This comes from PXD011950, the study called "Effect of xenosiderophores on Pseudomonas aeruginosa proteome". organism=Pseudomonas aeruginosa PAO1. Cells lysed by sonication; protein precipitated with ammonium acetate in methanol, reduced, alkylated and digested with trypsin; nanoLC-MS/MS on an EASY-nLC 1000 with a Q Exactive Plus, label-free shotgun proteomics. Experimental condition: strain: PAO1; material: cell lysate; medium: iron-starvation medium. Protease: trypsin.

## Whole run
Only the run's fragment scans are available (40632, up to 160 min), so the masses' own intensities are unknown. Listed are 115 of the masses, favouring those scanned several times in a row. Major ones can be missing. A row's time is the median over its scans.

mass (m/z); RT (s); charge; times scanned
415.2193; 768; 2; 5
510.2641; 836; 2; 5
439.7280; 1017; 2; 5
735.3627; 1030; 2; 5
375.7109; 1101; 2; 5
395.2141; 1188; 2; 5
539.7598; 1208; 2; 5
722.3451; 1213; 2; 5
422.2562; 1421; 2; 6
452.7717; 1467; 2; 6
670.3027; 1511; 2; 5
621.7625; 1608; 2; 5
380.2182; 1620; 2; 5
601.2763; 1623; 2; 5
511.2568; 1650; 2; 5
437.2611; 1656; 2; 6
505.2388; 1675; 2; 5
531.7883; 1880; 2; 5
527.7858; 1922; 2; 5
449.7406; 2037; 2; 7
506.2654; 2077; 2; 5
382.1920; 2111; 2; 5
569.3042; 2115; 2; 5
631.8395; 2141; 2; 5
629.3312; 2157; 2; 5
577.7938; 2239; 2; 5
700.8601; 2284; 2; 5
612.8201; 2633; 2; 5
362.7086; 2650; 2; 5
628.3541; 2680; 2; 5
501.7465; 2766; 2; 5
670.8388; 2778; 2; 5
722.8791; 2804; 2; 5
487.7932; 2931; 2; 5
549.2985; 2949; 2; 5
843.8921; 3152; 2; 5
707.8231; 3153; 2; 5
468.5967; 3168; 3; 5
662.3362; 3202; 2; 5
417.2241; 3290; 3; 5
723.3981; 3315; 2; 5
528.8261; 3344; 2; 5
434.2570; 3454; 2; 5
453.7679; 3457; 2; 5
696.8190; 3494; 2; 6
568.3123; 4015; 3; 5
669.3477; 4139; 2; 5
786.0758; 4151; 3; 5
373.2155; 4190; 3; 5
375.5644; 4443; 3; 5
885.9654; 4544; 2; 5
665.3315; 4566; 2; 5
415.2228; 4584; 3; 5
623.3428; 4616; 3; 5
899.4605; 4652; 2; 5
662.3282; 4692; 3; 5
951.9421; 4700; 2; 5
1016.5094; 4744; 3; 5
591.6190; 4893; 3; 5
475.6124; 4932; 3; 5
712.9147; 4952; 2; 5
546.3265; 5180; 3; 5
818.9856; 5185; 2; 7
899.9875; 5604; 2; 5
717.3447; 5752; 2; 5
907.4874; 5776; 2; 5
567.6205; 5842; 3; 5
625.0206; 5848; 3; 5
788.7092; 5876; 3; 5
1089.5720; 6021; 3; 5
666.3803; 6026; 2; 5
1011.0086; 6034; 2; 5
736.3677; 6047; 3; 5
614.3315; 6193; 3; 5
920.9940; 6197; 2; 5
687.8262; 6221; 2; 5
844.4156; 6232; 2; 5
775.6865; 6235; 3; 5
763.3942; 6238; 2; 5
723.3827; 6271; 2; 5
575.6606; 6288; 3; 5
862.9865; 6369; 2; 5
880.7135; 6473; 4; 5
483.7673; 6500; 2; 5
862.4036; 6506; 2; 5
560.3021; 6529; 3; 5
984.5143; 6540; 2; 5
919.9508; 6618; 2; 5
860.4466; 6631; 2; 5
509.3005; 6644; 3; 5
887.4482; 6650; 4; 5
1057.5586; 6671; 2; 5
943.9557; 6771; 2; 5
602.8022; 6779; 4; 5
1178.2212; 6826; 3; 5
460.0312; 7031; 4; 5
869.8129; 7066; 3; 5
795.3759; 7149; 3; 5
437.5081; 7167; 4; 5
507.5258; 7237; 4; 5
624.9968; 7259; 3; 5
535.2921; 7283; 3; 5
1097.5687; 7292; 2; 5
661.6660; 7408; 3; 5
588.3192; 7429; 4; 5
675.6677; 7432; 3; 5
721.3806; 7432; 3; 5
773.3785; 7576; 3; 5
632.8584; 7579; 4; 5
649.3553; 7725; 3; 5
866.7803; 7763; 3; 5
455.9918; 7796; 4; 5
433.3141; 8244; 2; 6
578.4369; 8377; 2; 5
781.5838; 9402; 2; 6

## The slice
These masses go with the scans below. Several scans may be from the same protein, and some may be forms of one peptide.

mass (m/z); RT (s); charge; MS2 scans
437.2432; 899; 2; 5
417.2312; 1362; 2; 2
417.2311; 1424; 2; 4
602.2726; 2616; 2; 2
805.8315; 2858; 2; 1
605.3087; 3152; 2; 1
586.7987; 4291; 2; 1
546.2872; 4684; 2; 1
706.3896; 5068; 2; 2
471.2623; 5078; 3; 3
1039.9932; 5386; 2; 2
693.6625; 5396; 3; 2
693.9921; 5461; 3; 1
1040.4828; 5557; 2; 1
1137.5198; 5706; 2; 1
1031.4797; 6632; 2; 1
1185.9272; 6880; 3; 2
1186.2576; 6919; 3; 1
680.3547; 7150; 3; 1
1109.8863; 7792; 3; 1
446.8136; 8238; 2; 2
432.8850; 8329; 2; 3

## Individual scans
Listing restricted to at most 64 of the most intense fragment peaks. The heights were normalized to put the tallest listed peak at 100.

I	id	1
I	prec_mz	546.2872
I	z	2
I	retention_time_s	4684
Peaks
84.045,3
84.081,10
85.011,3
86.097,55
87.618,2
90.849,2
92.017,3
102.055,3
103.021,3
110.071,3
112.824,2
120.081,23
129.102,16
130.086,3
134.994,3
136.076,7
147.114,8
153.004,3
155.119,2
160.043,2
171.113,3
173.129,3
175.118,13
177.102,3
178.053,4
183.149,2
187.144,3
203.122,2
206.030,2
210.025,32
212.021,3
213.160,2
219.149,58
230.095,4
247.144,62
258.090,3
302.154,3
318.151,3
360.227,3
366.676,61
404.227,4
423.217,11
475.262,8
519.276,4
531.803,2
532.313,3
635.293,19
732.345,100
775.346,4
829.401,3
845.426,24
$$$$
ID: FVLPC(+57.02)ASAAR 0.99
From: Lipid-A-disaccharide synthase (lpxB, Q9HXY8)
Fragment matches: 86.097 is imm. L/I | 120.081 is imm. F | 175.118 is y1 | 213.160 is int VL | 219.149 is a2 | 230.095 is int PC(+57.02)-CO | 247.144 is b2 | 258.090 is int PC(+57.02) | 318.151 is y6++ | 360.227 is b3 | 366.676 is y7++ | 404.227 is y4 | 423.217 is y8++ | 475.262 is y5 | 635.293 is y6 | 732.345 is y7 | 845.426 is y8

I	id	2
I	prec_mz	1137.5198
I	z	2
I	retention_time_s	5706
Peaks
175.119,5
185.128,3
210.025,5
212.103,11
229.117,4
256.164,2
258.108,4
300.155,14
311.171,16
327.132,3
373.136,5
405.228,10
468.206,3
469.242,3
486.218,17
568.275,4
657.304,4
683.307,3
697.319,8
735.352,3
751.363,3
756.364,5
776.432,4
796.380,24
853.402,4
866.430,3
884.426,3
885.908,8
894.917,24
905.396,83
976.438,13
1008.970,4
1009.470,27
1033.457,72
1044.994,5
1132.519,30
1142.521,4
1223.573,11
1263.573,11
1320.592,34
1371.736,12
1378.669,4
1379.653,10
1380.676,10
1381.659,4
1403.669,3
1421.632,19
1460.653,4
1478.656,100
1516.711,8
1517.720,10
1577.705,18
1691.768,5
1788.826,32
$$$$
ID: LDAADPNVGTGMVGAPAC(+57.02)GDVMR 0.99
From: Iron-sulfur cluster assembly scaffold protein IscU (iscU, Q9HXI9)
Fragment matches: 175.119 is y1 | 212.103 is int PN | 229.117 is b2 | 258.108 is int DAA | 300.155 is b3 | 311.171 is int PNV | 327.132 is int DPN | 373.136 is int DAAD | 405.228 is y3 | 468.206 is b5-H2O | 469.242 is int PNVGT | 486.218 is b5 | 697.319 is b7 | 796.380 is b8 | 853.402 is b9 | 885.908 is y18-H2O++ | 894.917 is y18++ | 905.396 is y8 | 976.438 is y9 | 1033.457 is y10 | 1132.519 is y11 | 1142.521 is b12 | 1223.573 is b13-H2O | 1263.573 is y12 | 1320.592 is y13 | 1421.632 is y14 | 1460.653 is y15-H2O | 1478.656 is y15 | 1577.705 is y16 | 1691.768 is y17 | 1788.826 is y18

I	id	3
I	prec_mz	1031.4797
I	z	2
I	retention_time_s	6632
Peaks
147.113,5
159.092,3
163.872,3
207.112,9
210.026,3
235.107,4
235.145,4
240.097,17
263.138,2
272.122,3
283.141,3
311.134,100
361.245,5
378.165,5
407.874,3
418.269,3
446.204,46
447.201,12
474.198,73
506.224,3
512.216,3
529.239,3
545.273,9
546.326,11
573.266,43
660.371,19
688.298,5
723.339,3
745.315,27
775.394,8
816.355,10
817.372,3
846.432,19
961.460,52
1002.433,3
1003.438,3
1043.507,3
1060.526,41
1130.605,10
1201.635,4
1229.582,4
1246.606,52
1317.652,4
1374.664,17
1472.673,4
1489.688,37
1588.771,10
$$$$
ID: (-17.03)-QQAYVDGAWVDADNGQTIK 0.99
From: Glutarate-semialdehyde dehydrogenase (davD, Q9I6M5)
Fragment matches: 147.113 is y1 | 159.092 is imm. W | 207.112 is int AY-CO | 235.107 is int AY | 235.145 is int YV-CO | 240.097 is b2 | 263.138 is int YV | 272.122 is int VDG | 283.141 is a3 | 311.134 is b3 | 361.245 is y3 | 378.165 is int YVD | 446.204 is a4 | 474.198 is b4 | 545.273 is a5 | 546.326 is y5 | 573.266 is b5 | 660.371 is y6 | 688.298 is b6 | 745.315 is b7 | 775.394 is y7 | 816.355 is b8 | 846.432 is y8 | 961.460 is y9 | 1002.433 is b9 | 1003.438 is b9 isotope | 1043.507 is y10-NH3 | 1060.526 is y10 | 1229.582 is y11-NH3 | 1246.606 is y11 | 1317.652 is y12 | 1374.664 is y13 | 1472.673 is y14-NH3 | 1489.688 is y14 | 1588.771 is y15

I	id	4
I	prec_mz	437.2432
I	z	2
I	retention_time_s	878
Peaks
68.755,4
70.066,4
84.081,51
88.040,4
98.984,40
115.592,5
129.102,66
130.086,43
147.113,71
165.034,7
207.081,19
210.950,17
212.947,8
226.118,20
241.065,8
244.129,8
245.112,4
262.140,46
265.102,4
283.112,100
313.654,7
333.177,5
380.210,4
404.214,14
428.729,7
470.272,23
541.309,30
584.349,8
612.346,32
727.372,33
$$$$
ID: RAIEAADK 0.99
From: Glutarate-semialdehyde dehydrogenase (davD, Q9I6M5)
Fragment matches: 84.081 is imm. K-NH3 | 88.040 is imm. D | 129.102 is y1-H2O | 130.086 is y1-NH3 | 147.113 is y1 | 244.129 is y2-H2O | 245.112 is y2-NH3 | 262.140 is y2 | 333.177 is y3 | 404.214 is y4 | 428.729 is parent-NH3++ | 470.272 is b4 | 541.309 is b5 | 584.349 is a6 | 612.346 is b6 | 727.372 is b7

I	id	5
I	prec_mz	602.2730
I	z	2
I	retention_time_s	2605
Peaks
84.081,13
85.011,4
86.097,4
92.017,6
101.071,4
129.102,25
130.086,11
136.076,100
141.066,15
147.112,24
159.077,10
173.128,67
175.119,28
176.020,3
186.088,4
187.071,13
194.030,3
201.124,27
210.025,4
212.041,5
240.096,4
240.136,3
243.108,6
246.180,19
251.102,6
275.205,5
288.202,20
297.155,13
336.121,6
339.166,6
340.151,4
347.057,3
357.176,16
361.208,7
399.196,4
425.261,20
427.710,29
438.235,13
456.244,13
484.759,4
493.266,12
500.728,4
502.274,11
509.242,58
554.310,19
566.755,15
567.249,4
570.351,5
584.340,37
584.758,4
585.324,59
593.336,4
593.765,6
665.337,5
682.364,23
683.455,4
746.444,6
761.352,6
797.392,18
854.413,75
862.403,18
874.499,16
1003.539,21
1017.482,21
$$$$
ID: ADYGDQEHLR 0.99
From: N5-carboxyaminoimidazole ribonucleotide synthase (purK, P72158)
Fragment matches: 86.097 is imm. L/I | 101.071 is imm. Q | 136.076 is imm. Y | 159.077 is a2 | 175.119 is y1 | 187.071 is b2 | 288.202 is y2 | 336.121 is int DYG | 399.196 is y6++ | 425.261 is y3 | 427.710 is y7++ | 500.728 is y8-NH3++ | 509.242 is y8++ | 554.310 is y4 | 566.755 is y9++ | 593.765 is parent-NH3++ | 665.337 is y5-NH3 | 682.364 is y5 | 797.392 is y6 | 854.413 is y7 | 1017.482 is y8

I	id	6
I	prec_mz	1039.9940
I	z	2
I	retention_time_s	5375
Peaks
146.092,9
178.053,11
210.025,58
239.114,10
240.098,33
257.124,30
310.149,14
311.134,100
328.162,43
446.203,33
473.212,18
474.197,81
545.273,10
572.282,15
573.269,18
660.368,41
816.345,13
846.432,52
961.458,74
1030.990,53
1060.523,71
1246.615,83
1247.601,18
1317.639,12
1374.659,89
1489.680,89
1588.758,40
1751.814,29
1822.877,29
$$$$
Relative to scan 3, this peptide measures about 17.03 Da heavier. Recurring here: that scan's y8, y9, y10, y11, y12, y13, y14 and y15. Moved by the same mass: scan 3's b2 to 257.124, b3 to 328.162.
ID: QQAYVDGAWVDADNGQTIK 0.99
From: Glutarate-semialdehyde dehydrogenase (davD, Q9I6M5)
Fragment matches: 239.114 is b2-H2O | 240.098 is b2-NH3 | 257.124 is b2 | 310.149 is b3-H2O | 311.134 is b3-NH3 | 328.162 is b3 | 473.212 is b4-H2O | 474.197 is b4-NH3 | 572.282 is b5-H2O | 573.269 is b5-NH3 | 660.368 is y6 | 816.345 is b8-NH3 | 846.432 is y8 | 961.458 is y9 | 1030.990 is parent-H2O++ | 1060.523 is y10 | 1246.615 is y11 | 1317.639 is y12 | 1374.659 is y13 | 1489.680 is y14 | 1588.758 is y15 | 1751.814 is y16 | 1822.877 is y17

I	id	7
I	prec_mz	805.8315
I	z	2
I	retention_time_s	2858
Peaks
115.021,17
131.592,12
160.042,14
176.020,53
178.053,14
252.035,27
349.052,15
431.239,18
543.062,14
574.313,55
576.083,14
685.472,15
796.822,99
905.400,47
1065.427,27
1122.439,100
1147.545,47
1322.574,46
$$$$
ID: QC(+57.02)SIGC(+57.02)SEEEAQGR 0.90
From: Zinc chaperone CobW (cobW, Q9HZQ2)
Fragment matches: 431.239 is y4 | 796.822 is parent-H2O++ | 905.400 is y8 | 1065.427 is y9 | 1122.439 is y10 | 1322.574 is y12

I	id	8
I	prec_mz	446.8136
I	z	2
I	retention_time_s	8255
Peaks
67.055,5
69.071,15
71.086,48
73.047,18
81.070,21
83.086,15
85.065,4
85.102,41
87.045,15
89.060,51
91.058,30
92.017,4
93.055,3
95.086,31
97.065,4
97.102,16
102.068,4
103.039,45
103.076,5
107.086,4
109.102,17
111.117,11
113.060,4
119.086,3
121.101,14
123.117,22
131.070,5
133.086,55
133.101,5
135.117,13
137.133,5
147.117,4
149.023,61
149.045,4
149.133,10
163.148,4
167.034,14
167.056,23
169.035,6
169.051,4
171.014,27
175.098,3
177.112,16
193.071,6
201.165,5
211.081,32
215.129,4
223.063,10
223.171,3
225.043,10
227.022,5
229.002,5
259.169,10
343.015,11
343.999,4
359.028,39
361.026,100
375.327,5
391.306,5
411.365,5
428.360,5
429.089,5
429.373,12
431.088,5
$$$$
ID: no confident match

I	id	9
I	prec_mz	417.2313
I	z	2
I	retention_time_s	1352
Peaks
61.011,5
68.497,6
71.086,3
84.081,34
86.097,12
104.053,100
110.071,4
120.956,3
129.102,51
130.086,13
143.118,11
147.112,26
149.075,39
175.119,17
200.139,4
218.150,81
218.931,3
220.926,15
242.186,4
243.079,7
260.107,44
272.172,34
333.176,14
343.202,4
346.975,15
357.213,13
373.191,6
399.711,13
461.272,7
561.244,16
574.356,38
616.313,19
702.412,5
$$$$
ID: MQLKDAK 0.99
From: Glutarate-semialdehyde dehydrogenase (davD, Q9I6M5)
Fragment matches: 84.081 is imm. K-NH3 | 86.097 is imm. L/I | 104.053 is imm. M | 129.102 is y1-H2O | 130.086 is y1-NH3 | 147.112 is y1 | 200.139 is y2-H2O | 218.150 is y2 | 242.186 is int LK | 243.079 is b2-NH3 | 260.107 is b2 | 333.176 is y3 | 343.202 is y6-NH3++ | 357.213 is int LKD | 373.191 is b3 | 461.272 is y4 | 574.356 is y5 | 616.313 is b5 | 702.412 is y6

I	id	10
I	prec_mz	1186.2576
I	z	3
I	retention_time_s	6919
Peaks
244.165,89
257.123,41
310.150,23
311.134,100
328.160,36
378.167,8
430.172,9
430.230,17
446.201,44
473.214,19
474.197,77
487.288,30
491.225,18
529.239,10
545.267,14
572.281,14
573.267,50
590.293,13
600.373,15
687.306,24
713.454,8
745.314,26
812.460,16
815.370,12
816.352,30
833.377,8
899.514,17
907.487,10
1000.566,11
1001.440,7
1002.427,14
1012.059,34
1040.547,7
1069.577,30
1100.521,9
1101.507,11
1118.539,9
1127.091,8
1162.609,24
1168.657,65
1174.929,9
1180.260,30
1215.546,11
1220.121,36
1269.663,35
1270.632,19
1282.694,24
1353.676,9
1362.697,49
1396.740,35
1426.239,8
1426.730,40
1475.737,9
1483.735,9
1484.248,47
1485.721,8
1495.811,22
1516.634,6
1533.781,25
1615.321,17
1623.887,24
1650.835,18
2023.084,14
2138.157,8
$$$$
Relative to scan 6, this peptide measures about 1477.78 Da heavier. Shared peaks include scan 6's b2 and b3. Shifted by that mass: scan 6's y6 to 2138.157 (y21 here).
ID: QQAYVDGAWVDADN(+0.98)GQTIKVNNPATGEIIGSVPK 0.98
From: Glutarate-semialdehyde dehydrogenase (davD, Q9I6M5)
Fragment matches: 244.165 is y2 | 257.123 is b2 | 310.150 is b3-H2O | 311.134 is b3-NH3 | 328.160 is b3 | 378.167 is int YVD | 430.172 is int DGAW | 473.214 is b4-H2O | 474.197 is b4-NH3 | 487.288 is y5 | 491.225 is b4 | 572.281 is b5-H2O | 573.267 is b5-NH3 | 590.293 is b5 | 600.373 is y6 | 687.306 is b6-H2O | 713.454 is y7 | 745.314 is b7-NH3 | 812.460 is y16++ | 815.370 is b8-H2O | 816.352 is b8-NH3 | 833.377 is b8 | 899.514 is y9 | 1000.566 is y10 | 1001.440 is b9-H2O | 1002.427 is b9-NH3 | 1012.059 is y20++ | 1069.577 is y21++ | 1100.521 is b10-H2O | 1101.507 is b10-NH3 | 1118.539 is b10 | 1127.091 is y22++ | 1162.609 is y23++ | 1168.657 is y12 | 1180.260 is parent-H2O+++ | 1215.546 is b11-H2O | 1220.121 is y24++ | 1269.663 is y25++ | 1282.694 is y13 | 1353.676 is y26-H2O++ | 1362.697 is y26++ | 1396.740 is y14 | 1426.730 is y28++ | 1475.737 is y29-NH3++ | 1484.248 is y29++ | 1495.811 is y15 | 1516.634 is b14-H2O | 1533.781 is y30++ | 1615.321 is y31++ | 1623.887 is y16 | 1650.835 is y32++ | 2023.084 is y20 | 2138.157 is y21

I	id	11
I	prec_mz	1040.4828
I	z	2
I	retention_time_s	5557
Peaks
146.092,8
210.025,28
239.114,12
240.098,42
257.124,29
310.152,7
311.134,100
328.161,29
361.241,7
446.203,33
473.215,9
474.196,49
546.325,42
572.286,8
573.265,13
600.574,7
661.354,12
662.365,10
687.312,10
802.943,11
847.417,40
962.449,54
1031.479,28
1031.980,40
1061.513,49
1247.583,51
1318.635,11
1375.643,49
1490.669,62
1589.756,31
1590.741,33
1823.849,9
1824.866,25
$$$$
Relative to scan 6, the neutral mass is about 0.98 Da heavier. Shared peaks include scan 6's b2 and b3. Moved by the same mass: scan 6's y6 to 661.354, y8 to 847.417, y9 to 962.449, y10 to 1061.513, y11 to 1247.583.
ID: QQAYVDGAWVDADN(+0.98)GQTIK 0.99
From: Glutarate-semialdehyde dehydrogenase (davD, Q9I6M5)
Fragment matches: 239.114 is b2-H2O | 240.098 is b2-NH3 | 257.124 is b2 | 310.152 is b3-H2O | 311.134 is b3-NH3 | 328.161 is b3 | 361.241 is y3 | 473.215 is b4-H2O | 474.196 is b4-NH3 | 546.325 is y5 | 572.286 is b5-H2O | 573.265 is b5-NH3 | 661.354 is y6 | 687.312 is b6-H2O | 847.417 is y8 | 962.449 is y9 | 1031.479 is parent-H2O++ | 1031.980 is parent-NH3++ | 1061.513 is y10 | 1247.583 is y11 | 1318.635 is y12 | 1375.643 is y13 | 1490.669 is y14 | 1589.756 is y15 | 1823.849 is y17

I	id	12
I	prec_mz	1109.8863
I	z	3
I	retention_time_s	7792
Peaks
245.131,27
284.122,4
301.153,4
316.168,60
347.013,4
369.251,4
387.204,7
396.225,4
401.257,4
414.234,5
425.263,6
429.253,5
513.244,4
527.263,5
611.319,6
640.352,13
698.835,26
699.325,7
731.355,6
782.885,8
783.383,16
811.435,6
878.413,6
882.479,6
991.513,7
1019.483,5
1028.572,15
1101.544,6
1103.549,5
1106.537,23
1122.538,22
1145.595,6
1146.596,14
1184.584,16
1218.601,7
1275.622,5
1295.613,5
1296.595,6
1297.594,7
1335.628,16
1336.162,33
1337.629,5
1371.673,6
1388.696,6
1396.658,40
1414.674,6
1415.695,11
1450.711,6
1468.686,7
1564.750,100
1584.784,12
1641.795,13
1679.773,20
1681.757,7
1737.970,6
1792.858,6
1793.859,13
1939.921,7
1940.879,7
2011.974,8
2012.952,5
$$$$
ID: MLALAGTPLGMNFAFLDPAPDAC(+57.02)AASLGEHIR 0.90
From: N5-carboxyaminoimidazole ribonucleotide synthase (purK, P72158)
Fragment matches: 245.131 is b2 | 284.122 is int DPA | 316.168 is b3 | 369.251 is int LALA | 401.257 is a4 | 425.263 is y3 | 429.253 is b4 | 513.244 is int PLGMN | 611.319 is y5 | 640.352 is b7-H2O | 698.835 is y13++ | 782.885 is y15++ | 811.435 is y7 | 882.479 is y8 | 1184.584 is y11 | 1335.628 is y25++ | 1371.673 is b14-NH3 | 1388.696 is b14 | 1396.658 is y13 | 1414.674 is y27++ | 1564.750 is y15 | 1679.773 is y16 | 1792.858 is y17 | 1939.921 is y18 | 2011.974 is b20-NH3

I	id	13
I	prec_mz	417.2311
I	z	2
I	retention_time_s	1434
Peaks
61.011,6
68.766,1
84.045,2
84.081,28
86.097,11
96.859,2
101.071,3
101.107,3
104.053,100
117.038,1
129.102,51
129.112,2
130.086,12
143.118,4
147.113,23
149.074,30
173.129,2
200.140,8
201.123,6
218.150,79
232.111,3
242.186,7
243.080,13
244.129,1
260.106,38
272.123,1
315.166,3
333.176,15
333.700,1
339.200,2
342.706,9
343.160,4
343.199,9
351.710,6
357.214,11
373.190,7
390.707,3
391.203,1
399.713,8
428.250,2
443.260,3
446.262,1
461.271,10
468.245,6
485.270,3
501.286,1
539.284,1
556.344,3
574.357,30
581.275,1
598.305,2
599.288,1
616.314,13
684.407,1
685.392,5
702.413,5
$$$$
Same precursor as scan 9. Recurring here: scan 9's b3, b5, y1, y2, y3, y4, y5 and y6.
ID: MQLKDAK 0.99
From: Glutarate-semialdehyde dehydrogenase (davD, Q9I6M5)
Fragment matches: 84.045 is imm. Q-NH3 | 84.081 is imm. K-NH3 | 86.097 is imm. L/I | 101.071 is imm. Q | 101.107 is imm. K | 104.053 is imm. M | 129.102 is y1-H2O | 130.086 is y1-NH3 | 147.113 is y1 | 200.140 is y2-H2O | 201.123 is y2-NH3 | 218.150 is y2 | 232.111 is a2 | 242.186 is int LK | 243.080 is b2-NH3 | 244.129 is int KD | 260.106 is b2 | 315.166 is y3-H2O | 333.176 is y3 | 342.706 is y6-H2O++ | 343.199 is y6-NH3++ | 351.710 is y6++ | 357.214 is int LKD | 373.190 is b3 | 428.250 is int LKDA | 443.260 is y4-H2O | 461.271 is y4 | 485.270 is int QLKD | 501.286 is b4 | 556.344 is y5-H2O | 574.357 is y5 | 598.305 is b5-H2O | 599.288 is b5-NH3 | 616.314 is b5 | 684.407 is y6-H2O | 685.392 is y6-NH3 | 702.413 is y6

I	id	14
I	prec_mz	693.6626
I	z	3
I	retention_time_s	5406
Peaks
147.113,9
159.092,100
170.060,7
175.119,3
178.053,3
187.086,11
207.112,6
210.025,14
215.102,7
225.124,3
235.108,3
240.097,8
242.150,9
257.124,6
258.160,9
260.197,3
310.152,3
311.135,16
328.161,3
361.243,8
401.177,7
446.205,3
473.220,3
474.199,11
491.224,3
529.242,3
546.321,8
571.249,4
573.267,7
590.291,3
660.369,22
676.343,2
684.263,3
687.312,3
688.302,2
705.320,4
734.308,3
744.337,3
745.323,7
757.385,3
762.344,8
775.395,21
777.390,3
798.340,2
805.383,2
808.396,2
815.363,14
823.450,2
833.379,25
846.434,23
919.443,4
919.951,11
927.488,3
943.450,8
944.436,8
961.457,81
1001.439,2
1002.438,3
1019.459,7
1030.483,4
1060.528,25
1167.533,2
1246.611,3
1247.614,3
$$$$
The same neutral mass as scan 6, at another charge. Recurring here: that scan's b2, b3, y6, y8, y9, y10 and y11.
ID: QQAYVDGAWVDADNGQTIK 0.99
From: Glutarate-semialdehyde dehydrogenase (davD, Q9I6M5)
Fragment matches: 147.113 is y1 | 159.092 is imm. W | 207.112 is int AY-CO | 215.102 is int VD | 235.108 is int AY | 240.097 is b2-NH3 | 257.124 is b2 | 260.197 is y2 | 310.152 is b3-H2O | 311.135 is b3-NH3 | 328.161 is b3 | 361.243 is y3 | 401.177 is int NGQT | 474.199 is b4-NH3 | 491.224 is b4 | 546.321 is y5 | 573.267 is b5-NH3 | 590.291 is b5 | 660.369 is y6 | 687.312 is b6-H2O | 705.320 is b6 | 744.337 is b7-H2O | 757.385 is y7-H2O | 762.344 is b7 | 775.395 is y7 | 805.383 is a8 | 815.363 is b8-H2O | 833.379 is b8 | 846.434 is y8 | 943.450 is y9-H2O | 944.436 is y9-NH3 | 961.457 is y9 | 1001.439 is b9-H2O | 1002.438 is b9-NH3 | 1019.459 is b9 | 1060.528 is y10 | 1246.611 is y11 | 1247.614 is y11 isotope

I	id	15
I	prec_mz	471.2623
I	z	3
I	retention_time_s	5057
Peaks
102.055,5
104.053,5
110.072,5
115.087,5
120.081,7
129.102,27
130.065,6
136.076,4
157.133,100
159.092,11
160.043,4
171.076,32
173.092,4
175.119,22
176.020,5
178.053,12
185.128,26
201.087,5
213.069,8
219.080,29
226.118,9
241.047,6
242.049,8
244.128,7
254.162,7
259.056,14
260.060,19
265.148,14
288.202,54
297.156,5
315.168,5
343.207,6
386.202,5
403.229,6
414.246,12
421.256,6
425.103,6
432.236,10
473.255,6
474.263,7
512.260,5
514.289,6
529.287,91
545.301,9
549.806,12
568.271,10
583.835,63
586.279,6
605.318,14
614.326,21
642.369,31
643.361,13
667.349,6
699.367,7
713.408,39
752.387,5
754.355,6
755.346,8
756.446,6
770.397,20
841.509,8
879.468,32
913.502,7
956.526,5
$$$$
ID: AIEAADKALPAWR 0.99
From: Glutarate-semialdehyde dehydrogenase (davD, Q9I6M5)
Fragment matches: 102.055 is imm. E | 157.133 is a2 | 159.092 is imm. W | 173.092 is int EA-CO | 175.119 is y1 | 185.128 is b2 | 201.087 is int EA | 244.128 is int DK | 265.148 is y4++ | 315.168 is int ADK | 386.202 is int AADK | 421.256 is y7++ | 432.236 is y3 | 512.260 is y4-NH3 | 514.289 is y9++ | 529.287 is y4 | 549.806 is y10++ | 605.318 is y11-H2O++ | 614.326 is y11++ | 642.369 is y5 | 699.367 is b7 | 713.408 is y6 | 752.387 is b8-H2O | 770.397 is b8 | 841.509 is y7 | 956.526 is y8

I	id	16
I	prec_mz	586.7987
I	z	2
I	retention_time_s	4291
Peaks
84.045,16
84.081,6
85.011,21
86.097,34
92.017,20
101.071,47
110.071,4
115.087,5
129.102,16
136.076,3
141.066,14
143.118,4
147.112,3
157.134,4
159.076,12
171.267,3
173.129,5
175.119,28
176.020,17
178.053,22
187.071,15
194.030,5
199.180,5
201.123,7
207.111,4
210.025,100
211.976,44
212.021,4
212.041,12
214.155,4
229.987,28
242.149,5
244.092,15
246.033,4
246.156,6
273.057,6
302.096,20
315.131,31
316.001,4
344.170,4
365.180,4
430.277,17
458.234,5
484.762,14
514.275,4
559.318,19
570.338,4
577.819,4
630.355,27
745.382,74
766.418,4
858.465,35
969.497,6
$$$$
ID: ADQLDAEALAR 0.99
From: Zinc chaperone CobW (cobW, Q9HZQ2)
Fragment matches: 84.045 is imm. E-H2O | 86.097 is imm. L/I | 101.071 is imm. Q | 159.076 is a2 | 175.119 is y1 | 187.071 is b2 | 246.156 is y2 | 315.131 is b3 | 430.277 is y4 | 484.762 is y9-H2O++ | 559.318 is y5 | 630.355 is y6 | 745.382 is y7 | 858.465 is y8 | 969.497 is y9-NH3

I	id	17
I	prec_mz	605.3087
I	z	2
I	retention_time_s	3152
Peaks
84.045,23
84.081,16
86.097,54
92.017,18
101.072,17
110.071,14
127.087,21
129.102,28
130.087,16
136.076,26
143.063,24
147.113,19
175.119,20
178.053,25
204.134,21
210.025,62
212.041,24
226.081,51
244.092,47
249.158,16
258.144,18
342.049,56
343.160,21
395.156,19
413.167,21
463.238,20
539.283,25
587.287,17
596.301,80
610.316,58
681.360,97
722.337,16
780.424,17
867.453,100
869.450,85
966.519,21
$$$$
ID: QDVSVAATYQK 0.99
From: DoxX family protein (mexG, Q9HWH6)
Fragment matches: 84.045 is imm. Q-NH3 | 84.081 is imm. K-NH3 | 101.072 is a1 | 129.102 is y1-H2O | 130.087 is y1-NH3 | 136.076 is imm. Y | 147.113 is y1 | 226.081 is b2-H2O | 244.092 is b2 | 258.144 is y2-NH3 | 343.160 is b3 | 413.167 is b4-NH3 | 539.283 is y4 | 596.301 is parent-H2O++ | 610.316 is y5 | 681.360 is y6 | 780.424 is y7 | 867.453 is y8 | 966.519 is y9

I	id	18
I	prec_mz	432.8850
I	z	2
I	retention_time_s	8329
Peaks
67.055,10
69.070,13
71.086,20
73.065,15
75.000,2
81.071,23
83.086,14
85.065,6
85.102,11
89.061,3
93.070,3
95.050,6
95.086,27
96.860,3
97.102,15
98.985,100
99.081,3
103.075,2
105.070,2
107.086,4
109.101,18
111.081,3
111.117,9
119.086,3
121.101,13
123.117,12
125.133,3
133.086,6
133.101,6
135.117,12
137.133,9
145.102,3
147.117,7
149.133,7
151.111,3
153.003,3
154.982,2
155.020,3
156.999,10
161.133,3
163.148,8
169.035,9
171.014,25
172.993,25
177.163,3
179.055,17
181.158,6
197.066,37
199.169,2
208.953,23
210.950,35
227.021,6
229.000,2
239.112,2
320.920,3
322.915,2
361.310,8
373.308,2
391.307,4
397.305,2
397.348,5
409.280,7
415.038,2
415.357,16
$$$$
ID: unknown

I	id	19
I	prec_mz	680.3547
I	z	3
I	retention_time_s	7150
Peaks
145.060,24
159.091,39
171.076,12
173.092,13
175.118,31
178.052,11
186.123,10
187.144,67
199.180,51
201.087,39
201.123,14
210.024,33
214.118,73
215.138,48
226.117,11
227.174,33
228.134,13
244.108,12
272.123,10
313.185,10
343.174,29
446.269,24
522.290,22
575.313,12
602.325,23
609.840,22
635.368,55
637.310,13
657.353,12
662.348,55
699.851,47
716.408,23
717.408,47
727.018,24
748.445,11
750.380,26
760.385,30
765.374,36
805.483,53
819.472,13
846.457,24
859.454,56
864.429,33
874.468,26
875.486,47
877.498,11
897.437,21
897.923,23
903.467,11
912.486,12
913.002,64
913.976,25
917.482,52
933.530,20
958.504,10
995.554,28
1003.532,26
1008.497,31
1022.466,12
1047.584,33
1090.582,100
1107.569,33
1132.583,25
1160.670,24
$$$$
ID: SGADDYLVKPFALSELSAR 0.99
From: Probable two-component response regulator (PA4381, Q9HW21)
Fragment matches: 145.060 is b2 | 175.118 is y1 | 446.269 is y4 | 575.313 is y5 | 609.840 is y11++ | 662.348 is y6 | 846.457 is y8 | 897.437 is b17++ | 903.467 is y16-H2O++ | 912.486 is y16++ | 1090.582 is y10

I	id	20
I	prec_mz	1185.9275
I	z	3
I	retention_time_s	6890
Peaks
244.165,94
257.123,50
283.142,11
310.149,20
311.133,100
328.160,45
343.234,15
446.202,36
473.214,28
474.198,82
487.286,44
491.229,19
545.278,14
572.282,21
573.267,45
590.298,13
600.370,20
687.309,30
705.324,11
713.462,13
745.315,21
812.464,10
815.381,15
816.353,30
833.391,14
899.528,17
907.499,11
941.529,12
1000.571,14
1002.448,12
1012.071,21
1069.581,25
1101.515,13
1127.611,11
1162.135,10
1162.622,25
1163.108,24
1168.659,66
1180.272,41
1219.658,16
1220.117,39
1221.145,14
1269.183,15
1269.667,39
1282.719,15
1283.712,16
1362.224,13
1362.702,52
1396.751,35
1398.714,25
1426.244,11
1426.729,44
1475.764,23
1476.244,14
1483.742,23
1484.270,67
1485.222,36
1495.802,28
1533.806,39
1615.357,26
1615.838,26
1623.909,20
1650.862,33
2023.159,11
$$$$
Relative to scan 10, the neutral mass is about 0.99 Da lighter. Shared peaks include scan 10's y10, y12, y13, y14, y15, y16, y16++ and y20++. Moved by the same mass, divided by the ion's charge: scan 10's y23++ to 1162.135, y25++ to 1269.183, y26++ to 1362.224, y28++ to 1426.244, y29++ to 1483.742.
ID: QQAYVDGAWVDADNGQTIKVNNPATGEIIGSVPK 0.99
From: Glutarate-semialdehyde dehydrogenase (davD, Q9I6M5)
Fragment matches: 244.165 is y2 | 257.123 is b2 | 283.142 is int NPA | 310.149 is b3-H2O | 311.133 is b3-NH3 | 328.160 is b3 | 343.234 is y3 | 473.214 is b4-H2O | 474.198 is b4-NH3 | 487.286 is y5 | 491.229 is b4 | 572.282 is b5-H2O | 573.267 is b5-NH3 | 590.298 is b5 | 600.370 is y6 | 687.309 is b6-H2O | 705.324 is b6 | 713.462 is y7 | 745.315 is b7-NH3 | 812.464 is y16++ | 815.381 is b8-H2O | 816.353 is b8-NH3 | 833.391 is b8 | 899.528 is y9 | 1000.571 is y10 | 1002.448 is b9-NH3 | 1012.071 is y20++ | 1101.515 is b10-NH3 | 1162.135 is y23++ | 1168.659 is y12 | 1180.272 is parent-NH3+++ | 1219.658 is y24++ | 1269.183 is y25++ | 1282.719 is y13 | 1283.712 is y13 isotope | 1362.224 is y26++ | 1396.751 is y14 | 1426.244 is y28++ | 1483.742 is y29++ | 1495.802 is y15 | 1623.909 is y16 | 2023.159 is y20

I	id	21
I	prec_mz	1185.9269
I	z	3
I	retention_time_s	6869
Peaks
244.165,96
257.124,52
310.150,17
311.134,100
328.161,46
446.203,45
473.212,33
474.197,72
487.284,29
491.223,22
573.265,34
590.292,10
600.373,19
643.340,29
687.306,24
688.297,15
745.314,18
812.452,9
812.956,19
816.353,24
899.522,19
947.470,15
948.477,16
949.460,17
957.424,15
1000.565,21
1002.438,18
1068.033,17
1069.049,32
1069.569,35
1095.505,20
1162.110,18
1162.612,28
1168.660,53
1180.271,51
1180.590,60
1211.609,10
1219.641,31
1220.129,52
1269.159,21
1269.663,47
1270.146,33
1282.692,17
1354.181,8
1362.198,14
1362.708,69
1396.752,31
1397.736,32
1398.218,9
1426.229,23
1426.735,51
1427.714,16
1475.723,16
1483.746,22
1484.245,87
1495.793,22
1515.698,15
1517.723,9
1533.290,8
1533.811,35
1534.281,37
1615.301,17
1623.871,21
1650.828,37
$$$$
The same precursor as scan 20 and at about the same time. The peaks in common include scan 20's y15, y16++, y23++, y24++, y25++, y26++, y28++ and y29++.
ID: QQAYVDGAWVDADNGQTIKVNNPATGEIIGSVPK 0.99
From: Glutarate-semialdehyde dehydrogenase (davD, Q9I6M5)
Fragment matches: 244.165 is y2 | 257.124 is b2 | 310.150 is b3-H2O | 311.134 is b3-NH3 | 328.161 is b3 | 473.212 is b4-H2O | 474.197 is b4-NH3 | 487.284 is y5 | 491.223 is b4 | 573.265 is b5-NH3 | 590.292 is b5 | 600.373 is y6 | 687.306 is b6-H2O | 688.297 is b6-NH3 | 745.314 is b7-NH3 | 812.452 is y16++ | 816.353 is b8-NH3 | 899.522 is y9 | 1000.565 is y10 | 1002.438 is b9-NH3 | 1162.110 is y23++ | 1162.612 is y23++ isotope | 1168.660 is y12 | 1180.271 is parent-NH3+++ | 1219.641 is y24++ | 1269.159 is y25++ | 1269.663 is y25++ isotope | 1282.692 is y13 | 1362.198 is y26++ | 1396.752 is y14 | 1397.736 is y27++ | 1426.229 is y28++ | 1426.735 is y28++ isotope | 1483.746 is y29++ | 1495.793 is y15 | 1533.290 is y30++

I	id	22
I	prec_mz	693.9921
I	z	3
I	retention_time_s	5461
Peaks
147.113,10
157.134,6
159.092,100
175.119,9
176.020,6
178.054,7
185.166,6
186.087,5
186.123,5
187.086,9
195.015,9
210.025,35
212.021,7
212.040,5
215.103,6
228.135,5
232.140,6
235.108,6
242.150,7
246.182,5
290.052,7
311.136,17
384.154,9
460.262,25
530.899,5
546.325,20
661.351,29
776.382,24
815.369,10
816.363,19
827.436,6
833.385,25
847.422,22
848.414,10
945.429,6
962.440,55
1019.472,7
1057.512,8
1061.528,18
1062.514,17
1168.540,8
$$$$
The same neutral mass as scan 11, at another charge, but 2 min earlier. The peaks in common include that scan's y5, y6, y8, y9 and y10.
ID: QQAYVDGAWVDADN(+0.98)GQTIK 0.90
From: Glutarate-semialdehyde dehydrogenase (davD, Q9I6M5)
Fragment matches: 147.113 is y1 | 159.092 is imm. W | 186.087 is int GQ | 215.103 is int VD | 235.108 is int AY | 311.136 is b3-NH3 | 546.325 is y5 | 661.351 is y6 | 776.382 is y7 | 815.369 is b8-H2O | 816.363 is b8-NH3 | 833.385 is b8 | 847.422 is y8 | 945.429 is y9-NH3 | 962.440 is y9 | 1019.472 is b9 | 1061.528 is y10

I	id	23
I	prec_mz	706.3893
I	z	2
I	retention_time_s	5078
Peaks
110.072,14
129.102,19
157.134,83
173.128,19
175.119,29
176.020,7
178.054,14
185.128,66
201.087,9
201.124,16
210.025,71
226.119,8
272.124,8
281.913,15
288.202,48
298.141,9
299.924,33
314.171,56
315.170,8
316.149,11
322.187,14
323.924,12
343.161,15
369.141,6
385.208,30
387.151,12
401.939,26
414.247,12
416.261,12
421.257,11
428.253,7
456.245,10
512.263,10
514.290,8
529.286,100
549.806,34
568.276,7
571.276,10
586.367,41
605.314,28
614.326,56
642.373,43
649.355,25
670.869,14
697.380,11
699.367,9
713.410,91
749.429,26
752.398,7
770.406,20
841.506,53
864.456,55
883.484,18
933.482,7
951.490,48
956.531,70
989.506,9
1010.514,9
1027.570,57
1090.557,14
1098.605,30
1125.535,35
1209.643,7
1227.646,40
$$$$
Same neutral mass as scan 15, at another charge and at about the same time. Shared peaks include scan 15's y5, y6, y7, y7++, y8, y9++, y10++ and y11++.
ID: AIEAADKALPAWR 0.99
From: Glutarate-semialdehyde dehydrogenase (davD, Q9I6M5)
Fragment matches: 157.134 is a2 | 175.119 is y1 | 185.128 is b2 | 201.087 is int EA | 272.124 is int EAA | 314.171 is b3 | 385.208 is b4 | 387.151 is int EAAD | 421.257 is y7++ | 428.253 is a5 | 456.245 is b5 | 512.263 is y4-NH3 | 514.290 is y9++ | 529.286 is y4 | 549.806 is y10++ | 571.276 is b6 | 614.326 is y11++ | 642.373 is y5 | 670.869 is y12++ | 697.380 is parent-H2O++ | 699.367 is b7 | 713.410 is y6 | 752.398 is b8-H2O | 770.406 is b8 | 841.506 is y7 | 883.484 is b9 | 956.531 is y8 | 1027.570 is y9 | 1098.605 is y10 | 1209.643 is y11-H2O | 1227.646 is y11

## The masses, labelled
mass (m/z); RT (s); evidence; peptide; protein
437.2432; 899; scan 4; RAIEAADK; davD
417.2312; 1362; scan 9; MQLKDAK; davD
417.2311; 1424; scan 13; MQLKDAK; davD
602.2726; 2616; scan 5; ADYGDQEHLR; purK
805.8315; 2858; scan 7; QC(+57.02)SIGC(+57.02)SEEEAQGR; cobW
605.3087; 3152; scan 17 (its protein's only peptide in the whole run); QDVSVAATYQK; mexG (rests on one peptide)
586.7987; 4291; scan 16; ADQLDAEALAR; cobW
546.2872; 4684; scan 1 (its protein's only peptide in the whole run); FVLPC(+57.02)ASAAR; lpxB (rests on one peptide)
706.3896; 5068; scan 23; AIEAADKALPAWR; davD
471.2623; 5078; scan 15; AIEAADKALPAWR; davD
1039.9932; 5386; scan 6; QQAYVDGAWVDADNGQTIK; davD
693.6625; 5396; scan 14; QQAYVDGAWVDADNGQTIK; davD
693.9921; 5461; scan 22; QQAYVDGAWVDADN(+0.98)GQTIK; davD
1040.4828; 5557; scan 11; QQAYVDGAWVDADN(+0.98)GQTIK; davD
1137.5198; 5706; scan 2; LDAADPNVGTGMVGAPAC(+57.02)GDVMR; iscU
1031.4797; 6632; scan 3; (-17.03)-QQAYVDGAWVDADNGQTIK; davD
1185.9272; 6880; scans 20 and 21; QQAYVDGAWVDADNGQTIKVNNPATGEIIGSVPK; davD
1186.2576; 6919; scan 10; QQAYVDGAWVDADN(+0.98)GQTIKVNNPATGEIIGSVPK; davD
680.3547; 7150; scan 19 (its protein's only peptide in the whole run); SGADDYLVKPFALSELSAR; Probable two-component response regulator (Q9HW21) (rests on one peptide)
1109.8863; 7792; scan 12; MLALAGTPLGMNFAFLDPAPDAC(+57.02)AASLGEHIR; purK
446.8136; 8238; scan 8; no label; -
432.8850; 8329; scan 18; no label; -

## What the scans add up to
- Scans 3, 4, 6, 9, 10, 11, 13, 14, 15, 20, 21, 22 and 23: 5 peptides of Glutarate-semialdehyde dehydrogenase (davD, Q9I6M5). These scans cover residues 1-7, 11-44 and 52-65 of its 483 residues.
- Scans 5 and 12: 2 peptides of N5-carboxyaminoimidazole ribonucleotide synthase (purK, P72158). These scans cover residues 14-55 of its 360 residues.
- Scans 7 and 16: 2 peptides of Zinc chaperone CobW (cobW, Q9HZQ2). These scans cover residues 80-93 and 214-224 of its 375 residues.